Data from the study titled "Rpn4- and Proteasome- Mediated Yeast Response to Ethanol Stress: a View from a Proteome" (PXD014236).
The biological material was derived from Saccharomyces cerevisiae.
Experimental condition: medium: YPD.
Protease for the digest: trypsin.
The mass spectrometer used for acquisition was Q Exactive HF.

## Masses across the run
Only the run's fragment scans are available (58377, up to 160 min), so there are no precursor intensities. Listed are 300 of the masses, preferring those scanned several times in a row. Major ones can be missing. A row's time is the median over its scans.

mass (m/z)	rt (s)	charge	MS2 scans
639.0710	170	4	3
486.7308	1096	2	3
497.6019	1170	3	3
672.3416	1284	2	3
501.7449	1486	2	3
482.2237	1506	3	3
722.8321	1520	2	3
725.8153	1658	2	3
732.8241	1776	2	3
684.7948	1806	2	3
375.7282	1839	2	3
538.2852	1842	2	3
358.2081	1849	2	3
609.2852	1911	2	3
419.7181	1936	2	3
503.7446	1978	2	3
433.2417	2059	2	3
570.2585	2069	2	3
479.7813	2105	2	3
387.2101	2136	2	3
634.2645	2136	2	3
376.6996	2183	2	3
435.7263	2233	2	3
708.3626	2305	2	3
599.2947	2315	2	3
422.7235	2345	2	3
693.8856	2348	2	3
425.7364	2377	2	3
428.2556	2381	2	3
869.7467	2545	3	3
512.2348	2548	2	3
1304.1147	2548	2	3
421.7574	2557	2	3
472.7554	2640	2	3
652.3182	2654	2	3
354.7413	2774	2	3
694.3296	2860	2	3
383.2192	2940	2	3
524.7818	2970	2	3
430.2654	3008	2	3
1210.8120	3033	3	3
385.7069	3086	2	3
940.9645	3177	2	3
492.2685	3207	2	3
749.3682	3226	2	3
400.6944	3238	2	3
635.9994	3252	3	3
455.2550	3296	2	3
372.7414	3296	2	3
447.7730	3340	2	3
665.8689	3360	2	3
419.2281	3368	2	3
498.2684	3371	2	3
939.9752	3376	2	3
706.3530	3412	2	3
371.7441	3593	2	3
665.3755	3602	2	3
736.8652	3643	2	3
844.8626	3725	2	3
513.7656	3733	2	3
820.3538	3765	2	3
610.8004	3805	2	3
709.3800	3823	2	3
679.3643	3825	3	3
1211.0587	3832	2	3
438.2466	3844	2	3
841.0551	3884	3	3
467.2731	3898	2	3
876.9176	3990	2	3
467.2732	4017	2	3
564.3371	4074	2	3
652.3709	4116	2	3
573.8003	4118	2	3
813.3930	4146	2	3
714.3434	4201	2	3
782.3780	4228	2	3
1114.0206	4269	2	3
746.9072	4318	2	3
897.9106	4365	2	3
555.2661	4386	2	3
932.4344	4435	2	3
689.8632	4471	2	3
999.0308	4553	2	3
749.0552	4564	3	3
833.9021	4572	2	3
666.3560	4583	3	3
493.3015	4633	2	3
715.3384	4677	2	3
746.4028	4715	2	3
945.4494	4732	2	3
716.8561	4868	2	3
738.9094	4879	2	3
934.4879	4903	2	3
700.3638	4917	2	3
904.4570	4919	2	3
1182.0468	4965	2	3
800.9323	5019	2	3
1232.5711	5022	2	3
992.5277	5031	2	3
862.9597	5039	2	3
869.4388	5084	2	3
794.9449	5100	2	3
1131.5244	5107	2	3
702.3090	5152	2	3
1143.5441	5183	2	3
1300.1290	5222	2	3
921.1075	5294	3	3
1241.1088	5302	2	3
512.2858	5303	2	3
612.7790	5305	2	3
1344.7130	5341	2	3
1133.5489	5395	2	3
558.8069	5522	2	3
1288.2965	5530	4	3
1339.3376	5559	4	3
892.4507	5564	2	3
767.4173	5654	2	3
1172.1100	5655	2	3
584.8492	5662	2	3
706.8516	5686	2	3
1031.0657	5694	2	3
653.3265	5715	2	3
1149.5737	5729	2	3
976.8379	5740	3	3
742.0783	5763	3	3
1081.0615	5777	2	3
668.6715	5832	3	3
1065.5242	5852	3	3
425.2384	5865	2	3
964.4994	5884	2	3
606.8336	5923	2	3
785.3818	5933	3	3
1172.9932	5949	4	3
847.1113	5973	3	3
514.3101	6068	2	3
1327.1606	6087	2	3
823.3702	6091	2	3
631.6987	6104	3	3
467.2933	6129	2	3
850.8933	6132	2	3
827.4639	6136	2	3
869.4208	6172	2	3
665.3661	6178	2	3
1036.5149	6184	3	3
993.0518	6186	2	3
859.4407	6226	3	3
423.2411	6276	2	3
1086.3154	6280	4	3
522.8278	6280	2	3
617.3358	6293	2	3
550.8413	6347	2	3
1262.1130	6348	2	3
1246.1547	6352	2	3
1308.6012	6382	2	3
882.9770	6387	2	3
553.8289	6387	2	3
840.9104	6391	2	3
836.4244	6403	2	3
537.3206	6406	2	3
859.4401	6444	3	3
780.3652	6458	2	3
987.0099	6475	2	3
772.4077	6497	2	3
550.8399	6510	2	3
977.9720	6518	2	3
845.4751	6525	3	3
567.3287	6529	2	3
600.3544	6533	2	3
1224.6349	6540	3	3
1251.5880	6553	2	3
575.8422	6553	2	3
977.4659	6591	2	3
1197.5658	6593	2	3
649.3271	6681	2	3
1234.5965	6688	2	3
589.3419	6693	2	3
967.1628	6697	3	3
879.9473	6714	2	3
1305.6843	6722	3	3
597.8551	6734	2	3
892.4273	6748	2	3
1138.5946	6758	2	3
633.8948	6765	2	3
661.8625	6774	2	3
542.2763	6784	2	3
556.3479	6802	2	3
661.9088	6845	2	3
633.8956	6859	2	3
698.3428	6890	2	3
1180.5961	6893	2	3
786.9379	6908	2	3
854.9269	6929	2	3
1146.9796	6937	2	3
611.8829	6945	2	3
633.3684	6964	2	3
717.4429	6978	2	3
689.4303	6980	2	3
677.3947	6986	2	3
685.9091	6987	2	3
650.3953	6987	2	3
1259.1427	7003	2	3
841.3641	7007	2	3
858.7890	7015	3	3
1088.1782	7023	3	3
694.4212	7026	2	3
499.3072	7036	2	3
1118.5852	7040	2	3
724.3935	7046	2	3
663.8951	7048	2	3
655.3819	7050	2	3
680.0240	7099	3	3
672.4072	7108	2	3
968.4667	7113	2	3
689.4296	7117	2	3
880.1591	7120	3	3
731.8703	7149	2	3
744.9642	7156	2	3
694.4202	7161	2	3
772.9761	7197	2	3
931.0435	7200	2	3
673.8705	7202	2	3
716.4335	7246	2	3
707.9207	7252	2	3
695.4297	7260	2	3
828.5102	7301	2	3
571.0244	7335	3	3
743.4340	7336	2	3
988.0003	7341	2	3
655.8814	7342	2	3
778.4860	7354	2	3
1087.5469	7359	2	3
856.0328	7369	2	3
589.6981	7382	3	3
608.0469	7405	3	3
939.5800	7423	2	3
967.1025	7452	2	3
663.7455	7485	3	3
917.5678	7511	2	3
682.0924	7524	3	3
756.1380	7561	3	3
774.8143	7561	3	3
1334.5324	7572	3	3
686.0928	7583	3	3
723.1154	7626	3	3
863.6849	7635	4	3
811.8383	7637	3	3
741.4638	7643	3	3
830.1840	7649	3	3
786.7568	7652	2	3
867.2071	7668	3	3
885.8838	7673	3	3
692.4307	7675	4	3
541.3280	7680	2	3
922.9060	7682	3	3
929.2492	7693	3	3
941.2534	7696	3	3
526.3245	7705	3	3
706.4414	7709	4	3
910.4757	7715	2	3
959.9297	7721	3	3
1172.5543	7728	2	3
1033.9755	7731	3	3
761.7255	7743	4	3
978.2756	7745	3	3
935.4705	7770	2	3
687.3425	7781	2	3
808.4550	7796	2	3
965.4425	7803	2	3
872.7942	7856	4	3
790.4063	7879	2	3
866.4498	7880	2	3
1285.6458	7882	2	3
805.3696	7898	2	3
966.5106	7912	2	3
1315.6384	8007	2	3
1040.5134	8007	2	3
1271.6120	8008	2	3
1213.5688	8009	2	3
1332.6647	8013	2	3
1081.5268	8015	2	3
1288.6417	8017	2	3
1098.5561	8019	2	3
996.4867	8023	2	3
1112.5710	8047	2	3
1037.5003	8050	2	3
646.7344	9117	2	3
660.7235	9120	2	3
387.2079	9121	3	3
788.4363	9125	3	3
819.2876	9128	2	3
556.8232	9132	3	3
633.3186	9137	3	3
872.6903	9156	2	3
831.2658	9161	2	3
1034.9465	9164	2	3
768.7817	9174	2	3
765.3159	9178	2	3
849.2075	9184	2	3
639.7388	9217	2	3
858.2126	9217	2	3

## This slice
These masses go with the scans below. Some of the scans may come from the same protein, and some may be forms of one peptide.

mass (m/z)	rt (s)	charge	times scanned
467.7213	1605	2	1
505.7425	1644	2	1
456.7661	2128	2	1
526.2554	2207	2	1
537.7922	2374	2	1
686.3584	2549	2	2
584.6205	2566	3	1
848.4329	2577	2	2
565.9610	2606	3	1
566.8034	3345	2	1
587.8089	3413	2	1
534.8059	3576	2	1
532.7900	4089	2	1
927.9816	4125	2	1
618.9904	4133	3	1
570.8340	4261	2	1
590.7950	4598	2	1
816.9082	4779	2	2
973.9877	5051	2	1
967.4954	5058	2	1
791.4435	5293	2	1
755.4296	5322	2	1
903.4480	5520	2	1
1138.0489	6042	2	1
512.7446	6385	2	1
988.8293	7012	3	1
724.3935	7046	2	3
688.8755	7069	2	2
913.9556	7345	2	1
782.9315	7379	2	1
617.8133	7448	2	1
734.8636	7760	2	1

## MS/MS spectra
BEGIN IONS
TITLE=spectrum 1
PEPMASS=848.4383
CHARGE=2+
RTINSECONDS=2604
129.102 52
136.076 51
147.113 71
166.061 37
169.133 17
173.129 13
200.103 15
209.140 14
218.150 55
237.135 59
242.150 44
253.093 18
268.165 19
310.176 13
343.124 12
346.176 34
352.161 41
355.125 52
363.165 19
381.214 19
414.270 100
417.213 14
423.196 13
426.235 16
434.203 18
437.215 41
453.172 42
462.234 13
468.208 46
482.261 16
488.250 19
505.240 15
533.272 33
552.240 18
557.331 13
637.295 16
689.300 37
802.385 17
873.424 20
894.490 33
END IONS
First choice: VHDAEHIAIVEATYK [98%]
Protein: Phosphoribosylglycinamide formyltransferase (ADE8, P04161)
Annotated peaks: 147.11 = y(1); 310.18 = y(2); 482.26 = y(4); 894.49 = y(8); 237.14 = b(2); 352.16 = b(3); 423.20 = b(4); 552.24 = b(5); 689.30 = b(6); 802.39 = b(7); 873.42 = b(8); 437.22 = b(8)^2+; 129.10 = y(1)-H2O; 209.14 = a(2); 453.17 = internal HDAE; 136.08 = Imm-Y

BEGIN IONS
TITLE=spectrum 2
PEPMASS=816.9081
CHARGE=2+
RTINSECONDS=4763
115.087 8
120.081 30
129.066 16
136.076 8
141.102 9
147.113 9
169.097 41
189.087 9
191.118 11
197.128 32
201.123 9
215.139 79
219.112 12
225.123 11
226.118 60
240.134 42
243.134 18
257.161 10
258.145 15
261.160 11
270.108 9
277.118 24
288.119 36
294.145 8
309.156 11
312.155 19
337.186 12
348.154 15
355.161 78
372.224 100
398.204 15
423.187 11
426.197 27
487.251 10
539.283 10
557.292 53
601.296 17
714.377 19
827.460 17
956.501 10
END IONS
First choice: EISEAFEILNDPQK [99%]
Protein: Protein SIS1 (SIS1, P25294)
Annotated peaks: 147.11 = y(1); 372.22 = y(3); 487.25 = y(4); 601.30 = y(5); 714.38 = y(6); 827.46 = y(7); 956.50 = y(8); 243.13 = b(2); 257.16 = y(2)-H2O; 258.15 = y(2)-NH3; 225.12 = b(2)-H2O; 312.16 = b(3)-H2O; 215.14 = a(2); 270.11 = internal SEA-H2O; 288.12 = internal SEA; 348.15 = internal EAF; 120.08 = Imm-F

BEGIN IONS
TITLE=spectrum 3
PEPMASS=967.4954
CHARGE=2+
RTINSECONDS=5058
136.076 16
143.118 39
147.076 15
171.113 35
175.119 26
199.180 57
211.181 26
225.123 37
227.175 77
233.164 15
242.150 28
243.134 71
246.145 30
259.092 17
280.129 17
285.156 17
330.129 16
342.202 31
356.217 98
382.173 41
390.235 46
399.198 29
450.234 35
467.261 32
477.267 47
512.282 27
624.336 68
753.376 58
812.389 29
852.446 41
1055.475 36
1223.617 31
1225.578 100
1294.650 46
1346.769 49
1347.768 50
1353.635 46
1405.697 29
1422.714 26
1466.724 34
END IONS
First choice: GLNNIQAEELVEFSSGVK [99%]
Protein: ATP synthase subunit alpha, mitochondrial (ATP1, P07251)
Annotated peaks: 390.24 = y(4); 477.27 = y(5); 624.34 = y(6); 753.38 = y(7); 852.45 = y(8); 1223.62 = y(11); 1294.65 = y(12); 1422.71 = y(13); 171.11 = b(2); 285.16 = b(3); 399.20 = b(4); 512.28 = b(5); 1405.70 = y(13)-NH3; 382.17 = b(4)-NH3; 143.12 = a(2); 330.13 = internal AEE; 342.20 = internal ELV

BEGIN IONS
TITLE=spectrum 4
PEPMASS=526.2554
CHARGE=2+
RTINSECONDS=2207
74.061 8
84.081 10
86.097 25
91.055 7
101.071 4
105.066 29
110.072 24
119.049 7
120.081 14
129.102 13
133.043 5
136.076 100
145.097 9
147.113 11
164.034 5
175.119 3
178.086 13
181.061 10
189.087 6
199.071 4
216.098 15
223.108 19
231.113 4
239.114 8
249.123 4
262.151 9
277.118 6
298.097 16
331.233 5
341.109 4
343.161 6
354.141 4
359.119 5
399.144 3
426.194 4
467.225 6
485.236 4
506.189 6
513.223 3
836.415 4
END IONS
First choice: SQFENDLAK [90%]
Protein: Phosphoribosylglycinamide formyltransferase (ADE8, P04161)
Annotated peaks: 147.11 = y(1); 331.23 = y(3); 836.42 = y(7); 216.10 = b(2); 129.10 = y(1)-H2O; 199.07 = b(2)-NH3; 84.08 = Imm-K-NH3; 86.10 = Imm-L/I; 101.07 = Imm-Q; 120.08 = Imm-F

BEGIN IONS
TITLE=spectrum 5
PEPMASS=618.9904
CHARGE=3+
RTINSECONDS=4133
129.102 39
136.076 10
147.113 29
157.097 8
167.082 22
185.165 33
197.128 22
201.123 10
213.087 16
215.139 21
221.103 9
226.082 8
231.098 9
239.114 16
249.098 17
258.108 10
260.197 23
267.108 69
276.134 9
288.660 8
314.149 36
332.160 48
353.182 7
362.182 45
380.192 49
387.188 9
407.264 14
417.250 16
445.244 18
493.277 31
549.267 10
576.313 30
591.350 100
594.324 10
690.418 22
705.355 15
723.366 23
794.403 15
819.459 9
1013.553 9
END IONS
First choice: HEILTEANQEVPSFLK [99%]
Protein: ATP-dependent RNA helicase DED1 (DED1, P06634)
Annotated peaks: 147.11 = y(1); 260.20 = y(2); 407.26 = y(3); 591.35 = y(5); 690.42 = y(6); 819.46 = y(7); 267.11 = b(2); 380.19 = b(3); 493.28 = b(4); 594.32 = b(5); 723.37 = b(6); 794.40 = b(7); 129.10 = y(1)-H2O; 249.10 = b(2)-H2O; 576.31 = b(5)-H2O; 288.66 = b(5)-H2O^2+; 705.36 = b(6)-H2O; 353.18 = b(6)-H2O^2+; 239.11 = a(2); 197.13 = internal VP; 213.09 = internal TE-H2O; 215.14 = internal LT; 231.10 = internal TE; 258.11 = internal QE; 314.15 = internal PSF-H2O; 332.16 = internal PSF; 445.24 = internal PSFL

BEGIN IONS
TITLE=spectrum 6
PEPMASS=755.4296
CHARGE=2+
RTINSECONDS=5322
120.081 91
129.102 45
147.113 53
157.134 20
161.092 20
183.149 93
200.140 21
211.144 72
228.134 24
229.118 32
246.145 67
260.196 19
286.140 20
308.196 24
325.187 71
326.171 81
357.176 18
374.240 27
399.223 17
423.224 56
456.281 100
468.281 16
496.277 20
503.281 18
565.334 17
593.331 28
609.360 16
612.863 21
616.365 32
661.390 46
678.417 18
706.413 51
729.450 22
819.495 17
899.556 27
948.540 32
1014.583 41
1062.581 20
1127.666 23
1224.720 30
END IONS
First choice: TSPPLDGLLLENIK [99%]
Protein: ATP-dependent RNA helicase DED1 (DED1, P06634)
Annotated peaks: 147.11 = y(1); 260.20 = y(2); 374.24 = y(3); 503.28 = y(4); 616.37 = y(5); 729.45 = y(6); 899.56 = y(8); 1014.58 = y(9); 1127.67 = y(10); 1224.72 = y(11); 612.86 = y(11)^2+; 661.39 = y(12)^2+; 286.14 = b(3); 496.28 = b(5); 129.10 = y(1)-H2O; 161.09 = a(2); 468.28 = a(5); 308.20 = internal PPL; 326.17 = internal PLD; 357.18 = internal LEN; 399.22 = internal LDGL; 423.22 = internal PPLD; 593.33 = internal PPLDGL; 609.36 = internal PLDGLL

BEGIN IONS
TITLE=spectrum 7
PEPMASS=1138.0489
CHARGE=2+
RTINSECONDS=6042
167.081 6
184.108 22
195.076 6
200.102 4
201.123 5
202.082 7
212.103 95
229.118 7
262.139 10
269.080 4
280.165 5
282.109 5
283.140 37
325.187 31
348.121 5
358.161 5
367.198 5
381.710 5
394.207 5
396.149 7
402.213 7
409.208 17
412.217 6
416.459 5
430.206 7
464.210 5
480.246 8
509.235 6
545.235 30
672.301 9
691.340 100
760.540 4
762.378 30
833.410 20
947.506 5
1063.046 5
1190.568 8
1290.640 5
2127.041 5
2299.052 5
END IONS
First choice: SNPNLSMEIVEDIAAPNAFDK [90%]
Protein: Putative uncharacterized oxidoreductase YGL039W (YGL039W, P53183)
Annotated peaks: 262.14 = y(2); 409.21 = y(3); 480.25 = y(4); 691.34 = y(6); 762.38 = y(7); 833.41 = y(8); 1190.57 = y(11); 202.08 = b(2); 282.11 = b(3)-NH3; 396.15 = b(4)-NH3; 509.24 = b(5)-NH3; 283.14 = internal APN; 325.19 = internal PNL; 348.12 = internal SME; 358.16 = internal EDI; 412.22 = internal PNLS; 430.21 = internal PNAF; 545.24 = internal PNAFD; 672.30 = internal PNLSME

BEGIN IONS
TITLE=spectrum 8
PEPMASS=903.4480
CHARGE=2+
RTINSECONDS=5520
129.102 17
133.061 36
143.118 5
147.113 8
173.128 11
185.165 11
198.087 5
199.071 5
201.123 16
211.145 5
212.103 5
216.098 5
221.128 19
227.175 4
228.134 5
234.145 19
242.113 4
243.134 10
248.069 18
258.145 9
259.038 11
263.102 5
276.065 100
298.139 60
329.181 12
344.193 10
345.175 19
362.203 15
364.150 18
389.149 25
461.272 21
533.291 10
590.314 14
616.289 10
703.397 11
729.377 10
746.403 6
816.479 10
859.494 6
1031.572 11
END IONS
First choice: DC[Carbamidomethyl]IVDTASQLLEVQSK [99%]
Protein: Putative uncharacterized oxidoreductase YGL039W (YGL039W, P53183)
Annotated peaks: 147.11 = y(1); 234.15 = y(2); 362.20 = y(3); 461.27 = y(4); 590.31 = y(5); 703.40 = y(6); 816.48 = y(7); 1031.57 = y(9); 276.07 = b(2); 389.15 = b(3); 129.10 = y(1)-H2O; 344.19 = y(3)-H2O; 345.18 = y(3)-NH3; 248.07 = a(2); 198.09 = internal SQ-H2O; 216.10 = internal SQ; 227.18 = internal LL; 228.13 = internal VQ; 243.13 = internal LE; 329.18 = internal SQL

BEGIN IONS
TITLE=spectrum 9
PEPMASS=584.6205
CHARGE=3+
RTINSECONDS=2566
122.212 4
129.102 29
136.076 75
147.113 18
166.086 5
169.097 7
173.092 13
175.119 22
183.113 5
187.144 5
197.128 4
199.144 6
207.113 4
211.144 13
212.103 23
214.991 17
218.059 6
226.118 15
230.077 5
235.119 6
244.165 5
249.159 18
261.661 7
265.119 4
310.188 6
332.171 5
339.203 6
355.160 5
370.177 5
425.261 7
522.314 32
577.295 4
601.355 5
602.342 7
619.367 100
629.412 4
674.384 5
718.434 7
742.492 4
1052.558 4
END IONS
First choice: INDNNENGYVPPHLR [90%]
Protein: ATP-dependent RNA helicase DED1 (DED1, P06634)
Annotated peaks: 175.12 = y(1); 425.26 = y(3); 522.31 = y(4); 261.66 = y(4)^2+; 619.37 = y(5); 310.19 = y(5)^2+; 718.43 = y(6); 1052.56 = y(9); 602.34 = y(5)-NH3; 197.13 = internal VP; 230.08 = internal ND; 235.12 = internal PH; 332.17 = internal PPH; 136.08 = Imm-Y

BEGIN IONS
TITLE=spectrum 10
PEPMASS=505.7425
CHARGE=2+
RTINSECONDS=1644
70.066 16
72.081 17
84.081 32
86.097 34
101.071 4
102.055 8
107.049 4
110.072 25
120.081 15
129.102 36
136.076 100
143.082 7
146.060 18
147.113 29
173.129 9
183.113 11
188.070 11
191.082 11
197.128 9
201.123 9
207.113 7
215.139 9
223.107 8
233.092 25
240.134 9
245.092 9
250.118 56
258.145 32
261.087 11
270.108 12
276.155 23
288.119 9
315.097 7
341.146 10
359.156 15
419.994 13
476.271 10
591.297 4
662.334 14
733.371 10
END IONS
First choice: NYAADTVEK [99%]
Protein: Putative uncharacterized oxidoreductase YGL039W (YGL039W, P53183)
Annotated peaks: 147.11 = y(1); 276.16 = y(2); 476.27 = y(4); 591.30 = y(5); 662.33 = y(6); 733.37 = y(7); 129.10 = y(1)-H2O; 258.15 = y(2)-H2O; 261.09 = b(2)-NH3; 250.12 = a(2); 143.08 = internal AA; 173.13 = internal TV-CO; 183.11 = internal TV-H2O; 201.12 = internal TV; 270.11 = internal ADT-H2O; 288.12 = internal ADT; 359.16 = internal AADT; 72.08 = Imm-V; 84.08 = Imm-K-NH3; 102.06 = Imm-E; 136.08 = Imm-Y

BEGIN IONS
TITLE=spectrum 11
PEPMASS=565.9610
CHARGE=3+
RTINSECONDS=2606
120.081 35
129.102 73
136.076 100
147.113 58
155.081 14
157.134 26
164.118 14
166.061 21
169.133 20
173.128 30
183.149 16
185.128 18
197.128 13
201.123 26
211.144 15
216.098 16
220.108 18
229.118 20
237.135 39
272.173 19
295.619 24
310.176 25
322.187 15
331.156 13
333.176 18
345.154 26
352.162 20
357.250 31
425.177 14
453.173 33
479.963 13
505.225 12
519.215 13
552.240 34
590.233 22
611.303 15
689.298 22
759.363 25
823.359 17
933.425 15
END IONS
The same neutral mass as scan 1, in a different charge state and at about the same time. The peaks in common include that scan's b(2), b(3), b(5), b(6), y(1) and y(2).
First choice: VHDAEHIAIVEATYK [99%]
Protein: Phosphoribosylglycinamide formyltransferase (ADE8, P04161)
Annotated peaks: 147.11 = y(1); 310.18 = y(2); 611.30 = y(5); 237.14 = b(2); 352.16 = b(3); 552.24 = b(5); 689.30 = b(6); 345.15 = b(6)^2+; 129.10 = y(1)-H2O; 322.19 = internal HIA; 453.17 = internal HDAE; 136.08 = Imm-Y

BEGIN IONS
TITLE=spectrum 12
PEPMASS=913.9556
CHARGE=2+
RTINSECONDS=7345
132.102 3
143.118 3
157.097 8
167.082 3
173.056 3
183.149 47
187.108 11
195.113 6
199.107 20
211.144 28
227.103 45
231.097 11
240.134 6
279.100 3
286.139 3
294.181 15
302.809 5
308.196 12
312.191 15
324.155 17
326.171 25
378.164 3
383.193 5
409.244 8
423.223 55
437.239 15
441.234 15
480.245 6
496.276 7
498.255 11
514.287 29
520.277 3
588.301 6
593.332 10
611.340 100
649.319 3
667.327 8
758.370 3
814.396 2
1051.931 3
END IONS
First choice: DVPEPITEFTSPPLDGL [60%]
Protein: ATP-dependent RNA helicase DED1 (DED1, P06634), if the peptide is right
Annotated peaks: 132.10 = y(1); 514.29 = y(5); 611.34 = y(6); 286.14 = y(3)-H2O; 496.28 = y(5)-H2O; 593.33 = y(6)-H2O; 187.11 = a(2); 294.18 = internal PIT-H2O; 308.20 = internal PPL; 312.19 = internal PIT; 324.16 = internal PEP; 326.17 = internal VPE; 378.16 = internal TEF; 383.19 = internal TSPP; 423.22 = internal VPEP; 437.24 = internal PEPI; 441.23 = internal EPIT; 480.25 = internal PPLDG; 588.30 = internal PITEF; 667.33 = internal PEPITE

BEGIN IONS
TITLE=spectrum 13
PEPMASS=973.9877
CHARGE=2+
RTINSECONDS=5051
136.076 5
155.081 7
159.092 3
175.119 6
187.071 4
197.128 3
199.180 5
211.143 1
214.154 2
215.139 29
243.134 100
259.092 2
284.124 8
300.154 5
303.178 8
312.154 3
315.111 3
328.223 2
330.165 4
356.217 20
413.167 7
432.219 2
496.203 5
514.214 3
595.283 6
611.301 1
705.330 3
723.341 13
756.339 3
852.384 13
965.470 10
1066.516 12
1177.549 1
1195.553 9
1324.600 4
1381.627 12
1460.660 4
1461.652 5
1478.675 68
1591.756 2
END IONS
First choice: LEIIPGEETLEQYEQR [99%]
Protein: Phosphoribosylglycinamide formyltransferase (ADE8, P04161)
Annotated peaks: 175.12 = y(1); 303.18 = y(2); 432.22 = y(3); 595.28 = y(4); 723.34 = y(5); 852.38 = y(6); 965.47 = y(7); 1066.52 = y(8); 1195.55 = y(9); 1324.60 = y(10); 1381.63 = y(11); 1478.68 = y(12); 1591.76 = y(13); 243.13 = b(2); 356.22 = b(3); 705.33 = y(5)-H2O; 1177.55 = y(9)-H2O; 1460.66 = y(12)-H2O; 1461.65 = y(12)-NH3; 215.14 = a(2); 328.22 = a(3); 155.08 = internal PG; 187.07 = internal GE; 211.14 = internal IP; 259.09 = internal EE; 284.12 = internal PGE; 413.17 = internal PGEE; 514.21 = internal PGEET; 136.08 = Imm-Y

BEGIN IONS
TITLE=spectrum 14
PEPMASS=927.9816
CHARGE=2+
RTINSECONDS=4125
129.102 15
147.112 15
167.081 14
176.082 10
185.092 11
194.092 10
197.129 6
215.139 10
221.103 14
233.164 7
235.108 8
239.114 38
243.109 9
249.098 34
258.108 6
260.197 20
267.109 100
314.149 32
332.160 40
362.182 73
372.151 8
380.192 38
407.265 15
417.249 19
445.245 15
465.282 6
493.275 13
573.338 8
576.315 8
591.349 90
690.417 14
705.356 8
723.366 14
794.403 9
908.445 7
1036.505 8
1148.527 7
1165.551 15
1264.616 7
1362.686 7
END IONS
The same neutral mass as scan 5, at another charge and at about the same time. Recurring here: scan 5's b(4), b(6), b(7), y(1), y(2), y(3), y(5) and y(6).
First choice: HEILTEANQEVPSFLK [99%]
Protein: ATP-dependent RNA helicase DED1 (DED1, P06634)
Annotated peaks: 147.11 = y(1); 260.20 = y(2); 407.27 = y(3); 591.35 = y(5); 690.42 = y(6); 1362.69 = y(12); 267.11 = b(2); 380.19 = b(3); 493.28 = b(4); 723.37 = b(6); 794.40 = b(7); 908.45 = b(8); 1036.51 = b(9); 1165.55 = b(10); 1264.62 = b(11); 129.10 = y(1)-H2O; 573.34 = y(5)-H2O; 249.10 = b(2)-H2O; 362.18 = b(3)-H2O; 576.32 = b(5)-H2O; 705.36 = b(6)-H2O; 1148.53 = b(10)-NH3; 239.11 = a(2); 465.28 = a(4); 167.08 = internal PS-H2O; 185.09 = internal PS; 197.13 = internal VP; 215.14 = internal LT; 235.11 = internal SF; 243.11 = internal NQ; 258.11 = internal QE; 314.15 = internal PSF-H2O; 332.16 = internal PSF; 372.15 = internal NQE; 445.25 = internal PSFL

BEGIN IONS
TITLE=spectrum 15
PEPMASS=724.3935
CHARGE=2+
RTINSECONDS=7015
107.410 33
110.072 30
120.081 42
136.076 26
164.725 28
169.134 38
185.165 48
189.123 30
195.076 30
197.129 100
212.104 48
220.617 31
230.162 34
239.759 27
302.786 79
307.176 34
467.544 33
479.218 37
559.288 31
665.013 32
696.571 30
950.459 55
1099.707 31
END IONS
First choice: NPLFSYVEPVLVA [85%]
Protein: Large ribosomal subunit protein eL31A (RPL31A, P0C2H8) (or a close relative)
Annotated peaks: 189.12 = y(2); 212.10 = b(2); 559.29 = b(5); 950.46 = b(8); 195.08 = b(2)-NH3; 307.18 = b(3)-H2O; 120.08 = Imm-F; 136.08 = Imm-Y

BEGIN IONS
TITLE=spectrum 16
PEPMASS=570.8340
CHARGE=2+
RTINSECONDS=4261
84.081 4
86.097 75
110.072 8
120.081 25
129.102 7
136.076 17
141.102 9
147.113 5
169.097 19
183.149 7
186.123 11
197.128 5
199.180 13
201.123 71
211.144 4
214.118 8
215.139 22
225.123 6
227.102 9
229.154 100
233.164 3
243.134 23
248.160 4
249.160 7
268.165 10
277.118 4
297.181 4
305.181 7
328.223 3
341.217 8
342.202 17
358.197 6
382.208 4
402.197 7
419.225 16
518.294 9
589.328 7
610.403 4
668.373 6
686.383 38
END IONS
First choice: DLLIPAVNGTK [99%]
Protein: Putative uncharacterized oxidoreductase YGL039W (YGL039W, P53183)
Annotated peaks: 147.11 = y(1); 248.16 = y(2); 305.18 = y(3); 419.23 = y(4); 518.29 = y(5); 589.33 = y(6); 686.38 = y(7); 342.20 = b(3); 129.10 = y(1)-H2O; 402.20 = y(4)-NH3; 668.37 = y(7)-H2O; 201.12 = a(2); 141.10 = internal PA-CO; 169.10 = internal PA; 183.15 = internal IP-CO; 186.12 = internal VN-CO; 211.14 = internal IP; 214.12 = internal VN; 268.17 = internal PAV; 382.21 = internal PAVN; 84.08 = Imm-K-NH3; 86.10 = Imm-L/I

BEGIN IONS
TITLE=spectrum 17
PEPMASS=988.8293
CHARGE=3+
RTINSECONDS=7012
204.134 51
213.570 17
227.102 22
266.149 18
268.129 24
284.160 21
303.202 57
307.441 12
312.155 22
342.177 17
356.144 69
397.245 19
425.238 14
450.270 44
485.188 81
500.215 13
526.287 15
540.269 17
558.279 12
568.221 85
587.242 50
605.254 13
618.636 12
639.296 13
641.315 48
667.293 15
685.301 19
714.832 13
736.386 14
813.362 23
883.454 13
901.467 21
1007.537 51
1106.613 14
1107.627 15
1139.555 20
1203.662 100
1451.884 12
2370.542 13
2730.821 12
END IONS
First choice: SSSPTYPEEETVQVNLPVSLEDLFVGK [60%]
Protein: Protein SIS1 (SIS1, P25294), if the peptide is right
Annotated peaks: 204.13 = y(2); 303.20 = y(3); 450.27 = y(4); 1007.54 = y(9); 1106.61 = y(10); 1203.66 = y(11); 605.25 = b(6)-H2O; 266.15 = internal PVS-H2O; 284.16 = internal PVS; 342.18 = internal QVN; 356.14 = internal PEE; 397.25 = internal LPVS; 485.19 = internal PEEE; 526.29 = internal PVSLE; 641.32 = internal PVSLED; 685.30 = internal PEEETV

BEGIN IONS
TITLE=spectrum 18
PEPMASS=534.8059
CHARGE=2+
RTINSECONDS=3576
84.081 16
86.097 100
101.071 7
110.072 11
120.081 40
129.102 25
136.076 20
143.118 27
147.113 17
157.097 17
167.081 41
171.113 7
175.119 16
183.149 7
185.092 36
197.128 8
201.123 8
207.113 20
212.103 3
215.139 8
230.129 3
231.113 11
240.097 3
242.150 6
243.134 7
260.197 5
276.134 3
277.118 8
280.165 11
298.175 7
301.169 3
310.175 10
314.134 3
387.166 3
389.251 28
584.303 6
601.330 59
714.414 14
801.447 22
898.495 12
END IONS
First choice: AVPSLPDTLR [99%]
Protein: Proteasome maturation factor UMP1 (UMP1, P38293)
Annotated peaks: 175.12 = y(1); 389.25 = y(3); 601.33 = y(5); 301.17 = y(5)^2+; 714.41 = y(6); 801.45 = y(7); 898.50 = y(8); 171.11 = b(2); 584.30 = y(5)-NH3; 143.12 = a(2); 157.10 = internal PS-CO; 167.08 = internal PS-H2O; 185.09 = internal PS; 197.13 = internal VP; 201.12 = internal SL; 215.14 = internal TL; 280.17 = internal PSL-H2O; 298.18 = internal PSL; 314.13 = internal PDT; 86.10 = Imm-L/I

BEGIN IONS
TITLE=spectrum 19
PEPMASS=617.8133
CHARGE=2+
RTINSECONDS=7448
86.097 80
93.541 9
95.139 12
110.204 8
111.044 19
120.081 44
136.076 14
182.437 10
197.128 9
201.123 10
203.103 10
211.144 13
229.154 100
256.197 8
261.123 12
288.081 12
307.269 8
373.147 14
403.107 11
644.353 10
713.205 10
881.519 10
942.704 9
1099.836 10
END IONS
First choice: DGDDLIYTLPL [75%]
Protein: Protein SIS1 (SIS1, P25294), if the peptide is right
Annotated peaks: 229.15 = y(2); 288.08 = b(3); 403.11 = b(4); 211.14 = y(2)-H2O; 86.10 = Imm-L/I; 136.08 = Imm-Y

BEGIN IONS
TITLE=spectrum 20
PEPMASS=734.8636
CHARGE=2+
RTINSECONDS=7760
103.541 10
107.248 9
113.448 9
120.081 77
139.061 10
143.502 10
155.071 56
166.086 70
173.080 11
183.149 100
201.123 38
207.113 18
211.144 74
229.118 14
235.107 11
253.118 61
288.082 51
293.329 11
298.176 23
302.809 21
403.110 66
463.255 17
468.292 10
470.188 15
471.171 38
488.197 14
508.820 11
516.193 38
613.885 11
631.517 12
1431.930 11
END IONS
First choice: DGDDLIYTLPLSF [99%]
Protein: Protein SIS1 (SIS1, P25294)
Annotated peaks: 166.09 = y(1); 253.12 = y(2); 463.26 = y(4); 288.08 = b(3); 403.11 = b(4); 516.19 = b(5); 235.11 = y(2)-H2O; 488.20 = a(5); 183.15 = internal LP-CO; 201.12 = internal LS; 211.14 = internal LP; 229.12 = internal DL; 298.18 = internal PLS; 120.08 = Imm-F

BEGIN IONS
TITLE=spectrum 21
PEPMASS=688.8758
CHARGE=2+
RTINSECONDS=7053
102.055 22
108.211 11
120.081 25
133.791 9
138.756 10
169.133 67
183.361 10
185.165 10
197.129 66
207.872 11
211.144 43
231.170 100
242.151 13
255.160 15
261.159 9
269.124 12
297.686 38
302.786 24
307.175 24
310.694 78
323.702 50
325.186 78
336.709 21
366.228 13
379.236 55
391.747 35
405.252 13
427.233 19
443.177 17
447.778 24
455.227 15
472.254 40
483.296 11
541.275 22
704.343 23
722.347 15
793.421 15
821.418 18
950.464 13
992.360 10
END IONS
First choice: NPLFSYVEPVLV [99%]
Protein: Large ribosomal subunit protein eL31A (RPL31A, P0C2H8) (or a close relative)
Annotated peaks: 231.17 = y(2); 325.19 = b(3); 472.25 = b(4); 722.35 = b(6); 821.42 = b(7); 950.46 = b(8); 307.18 = b(3)-H2O; 455.23 = b(4)-NH3; 541.28 = b(5)-H2O; 704.34 = b(6)-H2O; 793.42 = a(7); 102.06 = Imm-E; 120.08 = Imm-F

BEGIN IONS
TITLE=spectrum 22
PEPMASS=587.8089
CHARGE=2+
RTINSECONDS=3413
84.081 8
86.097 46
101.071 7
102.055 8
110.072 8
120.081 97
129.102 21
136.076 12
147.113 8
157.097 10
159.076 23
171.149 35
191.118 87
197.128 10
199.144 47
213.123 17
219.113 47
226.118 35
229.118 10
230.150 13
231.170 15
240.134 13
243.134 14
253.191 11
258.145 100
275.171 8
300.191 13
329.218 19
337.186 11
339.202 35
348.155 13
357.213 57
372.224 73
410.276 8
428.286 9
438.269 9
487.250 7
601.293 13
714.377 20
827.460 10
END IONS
Compared with scan 2, the neutral mass is about 458.20 Da lighter. The peaks in common include scan 2's y(1), y(3), y(4), y(5), y(6) and y(7).
First choice: AFEILNDPQK [99%]
Protein: Protein SIS1 (SIS1, P25294)
Annotated peaks: 147.11 = y(1); 275.17 = y(2); 372.22 = y(3); 487.25 = y(4); 601.29 = y(5); 714.38 = y(6); 827.46 = y(7); 219.11 = b(2); 348.16 = b(3); 129.10 = y(1)-H2O; 258.15 = y(2)-NH3; 191.12 = a(2); 226.12 = internal PQ; 243.13 = internal EI; 84.08 = Imm-K-NH3; 86.10 = Imm-L/I; 101.07 = Imm-Q; 102.06 = Imm-E; 120.08 = Imm-F

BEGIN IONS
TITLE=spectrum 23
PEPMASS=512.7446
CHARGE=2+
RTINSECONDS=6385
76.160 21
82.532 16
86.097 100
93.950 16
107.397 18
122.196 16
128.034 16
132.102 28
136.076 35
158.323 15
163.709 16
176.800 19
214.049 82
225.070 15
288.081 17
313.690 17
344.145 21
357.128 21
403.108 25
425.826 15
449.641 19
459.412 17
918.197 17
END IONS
First choice: DGDDLIYTL [60%]
Protein: Protein SIS1 (SIS1, P25294), if the peptide is right
Annotated peaks: 132.10 = y(1); 288.08 = b(3); 403.11 = b(4); 344.15 = internal DDL; 86.10 = Imm-L/I; 136.08 = Imm-Y

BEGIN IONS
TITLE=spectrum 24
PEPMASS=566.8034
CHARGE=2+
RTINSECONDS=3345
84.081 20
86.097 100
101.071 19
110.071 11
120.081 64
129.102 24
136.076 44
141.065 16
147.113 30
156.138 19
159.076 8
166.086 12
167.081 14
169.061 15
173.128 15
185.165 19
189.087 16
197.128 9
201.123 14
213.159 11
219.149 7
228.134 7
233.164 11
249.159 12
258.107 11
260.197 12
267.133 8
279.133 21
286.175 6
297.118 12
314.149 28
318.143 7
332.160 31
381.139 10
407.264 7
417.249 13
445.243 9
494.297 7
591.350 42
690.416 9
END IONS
Against scan 14, the neutral mass is about 722.36 Da lighter. Shared peaks include that scan's y(1), y(2), y(3), y(5) and y(6). Shifted by that mass: that scan's b(9) to 314.15 (b(3) here).
First choice: ANQEVPSFLK [99%]
Protein: ATP-dependent RNA helicase DED1 (DED1, P06634)
Annotated peaks: 147.11 = y(1); 260.20 = y(2); 407.26 = y(3); 494.30 = y(4); 591.35 = y(5); 690.42 = y(6); 314.15 = b(3); 129.10 = y(1)-H2O; 169.06 = b(2)-NH3; 297.12 = b(3)-NH3; 197.13 = internal VP; 258.11 = internal QE; 332.16 = internal PSF; 445.24 = internal PSFL; 84.08 = Imm-K-NH3; 86.10 = Imm-L/I; 101.07 = Imm-Q; 120.08 = Imm-F

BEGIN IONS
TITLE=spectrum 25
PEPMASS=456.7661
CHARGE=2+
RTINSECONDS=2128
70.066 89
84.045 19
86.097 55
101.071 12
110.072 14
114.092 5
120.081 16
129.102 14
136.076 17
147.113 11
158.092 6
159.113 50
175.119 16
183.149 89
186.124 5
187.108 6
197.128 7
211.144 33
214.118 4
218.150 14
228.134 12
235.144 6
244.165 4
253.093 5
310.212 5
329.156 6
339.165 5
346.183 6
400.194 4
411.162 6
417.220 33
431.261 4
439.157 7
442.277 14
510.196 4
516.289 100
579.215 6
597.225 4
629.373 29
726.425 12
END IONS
First choice: SVPIVANGR [99%]
Protein: ATP-dependent RNA helicase DED1 (DED1, P06634)
Annotated peaks: 175.12 = y(1); 346.18 = y(3); 417.22 = y(4); 516.29 = y(5); 629.37 = y(6); 726.43 = y(7); 187.11 = b(2); 158.09 = y(1)-NH3; 329.16 = y(3)-NH3; 400.19 = y(4)-NH3; 159.11 = a(2); 183.15 = internal PI-CO; 197.13 = internal VP; 211.14 = internal PI; 310.21 = internal VPI; 70.07 = Imm-P; 86.10 = Imm-L/I

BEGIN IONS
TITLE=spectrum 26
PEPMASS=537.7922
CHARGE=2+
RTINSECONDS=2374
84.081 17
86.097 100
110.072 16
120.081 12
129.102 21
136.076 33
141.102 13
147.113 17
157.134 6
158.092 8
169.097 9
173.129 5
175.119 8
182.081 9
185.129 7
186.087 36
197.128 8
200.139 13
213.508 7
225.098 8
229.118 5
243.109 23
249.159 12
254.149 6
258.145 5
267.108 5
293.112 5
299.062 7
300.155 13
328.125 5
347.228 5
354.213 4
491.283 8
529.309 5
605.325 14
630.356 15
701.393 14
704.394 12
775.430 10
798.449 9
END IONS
First choice: ADLAVNGSSIK [99%]
Protein: Pyruvate carboxylase 2 (PYC2, P32327)
Annotated peaks: 147.11 = y(1); 347.23 = y(3); 491.28 = y(5); 605.33 = y(6); 704.39 = y(7); 775.43 = y(8); 300.16 = b(3); 129.10 = y(1)-H2O; 84.08 = Imm-K-NH3; 86.10 = Imm-L/I

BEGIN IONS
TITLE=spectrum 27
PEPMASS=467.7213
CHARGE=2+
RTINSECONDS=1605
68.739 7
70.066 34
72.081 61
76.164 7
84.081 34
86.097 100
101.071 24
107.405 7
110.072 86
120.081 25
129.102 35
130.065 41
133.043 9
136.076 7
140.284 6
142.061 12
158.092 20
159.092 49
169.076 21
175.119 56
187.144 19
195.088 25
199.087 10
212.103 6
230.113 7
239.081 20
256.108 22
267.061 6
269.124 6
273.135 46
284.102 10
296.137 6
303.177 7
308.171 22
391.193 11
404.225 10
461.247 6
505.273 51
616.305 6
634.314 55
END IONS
First choice: NWETTQR [99%]
Protein: Proteasome maturation factor UMP1 (UMP1, P38293)
Annotated peaks: 175.12 = y(1); 303.18 = y(2); 404.23 = y(3); 505.27 = y(4); 634.31 = y(5); 158.09 = y(1)-NH3; 616.31 = y(5)-H2O; 284.10 = b(2)-NH3; 273.14 = a(2); 101.07 = Imm-Q; 159.09 = Imm-W

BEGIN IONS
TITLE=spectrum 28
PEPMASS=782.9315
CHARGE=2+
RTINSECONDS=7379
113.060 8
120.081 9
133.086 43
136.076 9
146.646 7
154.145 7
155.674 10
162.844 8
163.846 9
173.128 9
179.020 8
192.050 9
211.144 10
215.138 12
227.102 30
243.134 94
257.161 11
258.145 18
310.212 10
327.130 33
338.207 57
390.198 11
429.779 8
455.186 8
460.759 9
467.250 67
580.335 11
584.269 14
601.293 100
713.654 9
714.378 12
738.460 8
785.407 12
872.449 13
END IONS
First choice: [Gln->pyro-Glu]-QILEILSALPNDQK [99%]
Protein: BRO domain-containing protein 1 (BRO1, A6ZWG7)
Annotated peaks: 390.20 = y(3); 601.29 = y(5); 714.38 = y(6); 785.41 = y(7); 872.45 = y(8); 338.21 = b(3); 467.25 = b(4); 580.34 = b(5); 257.16 = y(2)-H2O; 258.15 = y(2)-NH3; 584.27 = y(5)-NH3; 310.21 = a(3); 211.14 = internal LP; 215.14 = internal LE-CO; 243.13 = internal LE; 327.13 = internal PND; 455.19 = internal PNDQ

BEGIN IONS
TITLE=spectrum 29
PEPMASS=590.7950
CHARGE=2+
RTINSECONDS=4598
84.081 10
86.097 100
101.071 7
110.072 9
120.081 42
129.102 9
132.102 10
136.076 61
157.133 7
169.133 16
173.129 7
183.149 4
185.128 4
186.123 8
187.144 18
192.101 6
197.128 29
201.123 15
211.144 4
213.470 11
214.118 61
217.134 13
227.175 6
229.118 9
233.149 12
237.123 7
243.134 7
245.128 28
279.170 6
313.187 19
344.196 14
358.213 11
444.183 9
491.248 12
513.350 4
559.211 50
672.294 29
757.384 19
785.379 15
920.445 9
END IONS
First choice: RDGDDLIYTL [99%]
Protein: Protein SIS1 (SIS1, P25294)
Annotated peaks: 132.10 = y(1); 233.15 = y(2); 444.18 = b(4); 559.21 = b(5); 672.29 = b(6); 785.38 = b(7); 757.38 = a(7); 86.10 = Imm-L/I; 136.08 = Imm-Y

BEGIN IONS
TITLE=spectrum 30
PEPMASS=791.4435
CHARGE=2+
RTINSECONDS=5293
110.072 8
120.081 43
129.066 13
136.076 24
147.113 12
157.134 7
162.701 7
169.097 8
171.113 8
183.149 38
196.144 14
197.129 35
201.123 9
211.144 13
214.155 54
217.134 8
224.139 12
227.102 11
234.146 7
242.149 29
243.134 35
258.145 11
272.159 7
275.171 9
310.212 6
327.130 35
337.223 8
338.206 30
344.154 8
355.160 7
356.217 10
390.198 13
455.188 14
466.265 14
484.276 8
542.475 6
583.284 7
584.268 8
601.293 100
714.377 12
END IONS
Compared with scan 28, this peptide measures about 17.02 Da heavier. The peaks in common include scan 28's y(3), y(5) and y(6). Shifted by that mass: that scan's b(4) to 484.28.
First choice: QILEILSALPNDQK [99%]
Protein: BRO domain-containing protein 1 (BRO1, A6ZWG7)
Annotated peaks: 147.11 = y(1); 275.17 = y(2); 390.20 = y(3); 601.29 = y(5); 714.38 = y(6); 242.15 = b(2); 484.28 = b(4); 258.15 = y(2)-NH3; 583.28 = y(5)-H2O; 584.27 = y(5)-NH3; 224.14 = b(2)-H2O; 337.22 = b(3)-H2O; 338.21 = b(3)-NH3; 466.27 = b(4)-H2O; 214.16 = a(2); 183.15 = internal LP-CO; 201.12 = internal LS; 211.14 = internal LP; 243.13 = internal LE; 272.16 = internal LSA; 327.13 = internal PND; 356.22 = internal ILE; 455.19 = internal PNDQ

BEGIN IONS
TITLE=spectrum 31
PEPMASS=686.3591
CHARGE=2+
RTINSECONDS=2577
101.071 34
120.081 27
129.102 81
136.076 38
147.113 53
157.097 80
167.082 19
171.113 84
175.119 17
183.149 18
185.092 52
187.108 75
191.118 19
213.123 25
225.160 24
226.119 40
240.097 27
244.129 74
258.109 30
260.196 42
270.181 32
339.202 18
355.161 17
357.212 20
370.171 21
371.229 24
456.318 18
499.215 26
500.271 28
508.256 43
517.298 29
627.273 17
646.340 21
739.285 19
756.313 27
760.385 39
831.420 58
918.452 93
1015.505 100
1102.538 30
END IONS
First choice: LGVSPSANEQELK [99%]
Protein: Protein SIS1 (SIS1, P25294)
Annotated peaks: 147.11 = y(1); 260.20 = y(2); 517.30 = y(4); 646.34 = y(5); 760.39 = y(6); 831.42 = y(7); 918.45 = y(8); 1015.51 = y(9); 508.26 = y(9)^2+; 1102.54 = y(10); 171.11 = b(2); 270.18 = b(3); 357.21 = b(4); 129.10 = y(1)-H2O; 371.23 = y(3)-H2O; 500.27 = y(4)-NH3; 339.20 = b(4)-H2O; 157.10 = internal GV; 167.08 = internal SP-H2O; 185.09 = internal SP; 187.11 = internal VS; 226.12 = internal GVS-H2O; 240.10 = internal EQ-H2O; 244.13 = internal GVS; 258.11 = internal EQ; 370.17 = internal PSAN; 499.22 = internal PSANE; 627.27 = internal PSANEQ; 101.07 = Imm-Q

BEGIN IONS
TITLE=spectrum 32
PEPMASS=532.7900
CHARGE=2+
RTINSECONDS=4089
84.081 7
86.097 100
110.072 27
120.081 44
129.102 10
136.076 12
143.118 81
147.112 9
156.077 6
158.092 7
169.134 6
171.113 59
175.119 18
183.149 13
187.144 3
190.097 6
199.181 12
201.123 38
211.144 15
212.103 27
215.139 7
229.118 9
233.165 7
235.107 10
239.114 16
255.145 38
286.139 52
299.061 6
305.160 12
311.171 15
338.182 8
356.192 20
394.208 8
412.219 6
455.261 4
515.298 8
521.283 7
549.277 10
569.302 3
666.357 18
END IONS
First choice: GLDIPNVTHV [99%]
Protein: ATP-dependent RNA helicase DED1 (DED1, P06634) (or a close relative)
Annotated peaks: 255.15 = y(2); 356.19 = y(3); 455.26 = y(4); 569.30 = y(5); 666.36 = y(6); 171.11 = b(2); 286.14 = b(3); 338.18 = y(3)-H2O; 143.12 = a(2); 183.15 = internal IP-CO; 201.12 = internal VT; 211.14 = internal IP; 212.10 = internal PN; 229.12 = internal LD; 239.11 = internal TH; 311.17 = internal PNV; 412.22 = internal PNVT; 549.28 = internal PNVTH; 86.10 = Imm-L/I; 110.07 = Imm-H

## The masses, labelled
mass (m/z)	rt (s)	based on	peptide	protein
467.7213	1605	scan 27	NWETTQR	UMP1
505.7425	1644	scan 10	NYAADTVEK	YGL039W
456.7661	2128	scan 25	SVPIVANGR	DED1
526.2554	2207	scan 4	SQFENDLAK	ADE8
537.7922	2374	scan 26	ADLAVNGSSIK	PYC2
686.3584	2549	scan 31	LGVSPSANEQELK	SIS1
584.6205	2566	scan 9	INDNNENGYVPPHLR	DED1
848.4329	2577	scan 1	VHDAEHIAIVEATYK	ADE8
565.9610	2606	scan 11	VHDAEHIAIVEATYK	ADE8
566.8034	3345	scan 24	ANQEVPSFLK	DED1
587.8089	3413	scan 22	AFEILNDPQK	SIS1
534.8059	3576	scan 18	AVPSLPDTLR	UMP1
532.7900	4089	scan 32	GLDIPNVTHV	DED1 (or a close relative)
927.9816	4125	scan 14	HEILTEANQEVPSFLK	DED1
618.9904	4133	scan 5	HEILTEANQEVPSFLK	DED1
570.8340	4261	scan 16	DLLIPAVNGTK	YGL039W
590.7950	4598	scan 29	RDGDDLIYTL	SIS1
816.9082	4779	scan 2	EISEAFEILNDPQK	SIS1
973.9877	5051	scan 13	LEIIPGEETLEQYEQR	ADE8
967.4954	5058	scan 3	GLNNIQAEELVEFSSGVK	ATP1
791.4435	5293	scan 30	QILEILSALPNDQK	BRO1
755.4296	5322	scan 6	TSPPLDGLLLENIK	DED1
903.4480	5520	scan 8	DC[Carbamidomethyl]IVDTASQLLEVQSK	YGL039W
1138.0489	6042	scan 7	SNPNLSMEIVEDIAAPNAFDK	YGL039W
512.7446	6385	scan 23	DGDDLIYTL (uncertain)	SIS1, if the peptide is right
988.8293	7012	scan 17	SSSPTYPEEETVQVNLPVSLEDLFVGK (uncertain)	SIS1, if the peptide is right
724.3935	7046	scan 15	NPLFSYVEPVLVA	RPL31A (or a close relative)
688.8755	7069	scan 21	NPLFSYVEPVLV	RPL31A (or a close relative)
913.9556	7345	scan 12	DVPEPITEFTSPPLDGL (uncertain)	DED1, if the peptide is right
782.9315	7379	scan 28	[Gln->pyro-Glu]-QILEILSALPNDQK	BRO1
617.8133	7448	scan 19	DGDDLIYTLPL (uncertain)	SIS1, if the peptide is right
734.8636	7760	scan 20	DGDDLIYTLPLSF	SIS1

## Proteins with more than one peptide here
- Scans 1, 4, 11 and 13: 3 peptides of Phosphoribosylglycinamide formyltransferase (ADE8, P04161). These scans cover residues 81-89 and 177-207 of its 214 residues.
- Scans 2, 20, 22, 29 and 31: 5 peptides of Protein SIS1 (SIS1, P25294). These scans cover residues 11-23, 47-60 and 263-276 of its 352 residues. Scans 17, 19 and 23 may belong here too.
- Scans 5, 6, 9, 14, 24, 25 and 32: 6 peptides of ATP-dependent RNA helicase DED1 (DED1, P06634). These scans cover residues 13-27, 145-158, 172-180, 462-471 and 515-530 of its 604 residues. 1 of the peptides could also come from a close relative. Scan 12 may belong here too.
- Scans 7, 8, 10 and 16: 4 peptides of Putative uncharacterized oxidoreductase YGL039W (YGL039W, P53183). These scans cover residues 51-71, 100-110, 118-126 and 332-347 of its 348 residues.
- Scans 15 and 21: 2 peptides of Large ribosomal subunit protein eL31A (RPL31A, P0C2H8). These scans cover residues 87-99 of its 113 residues. Each could also come from a close relative.
- Scans 18 and 27: 2 peptides of Proteasome maturation factor UMP1 (UMP1, P38293). These scans cover residues 25-34 and 59-65 of its 148 residues.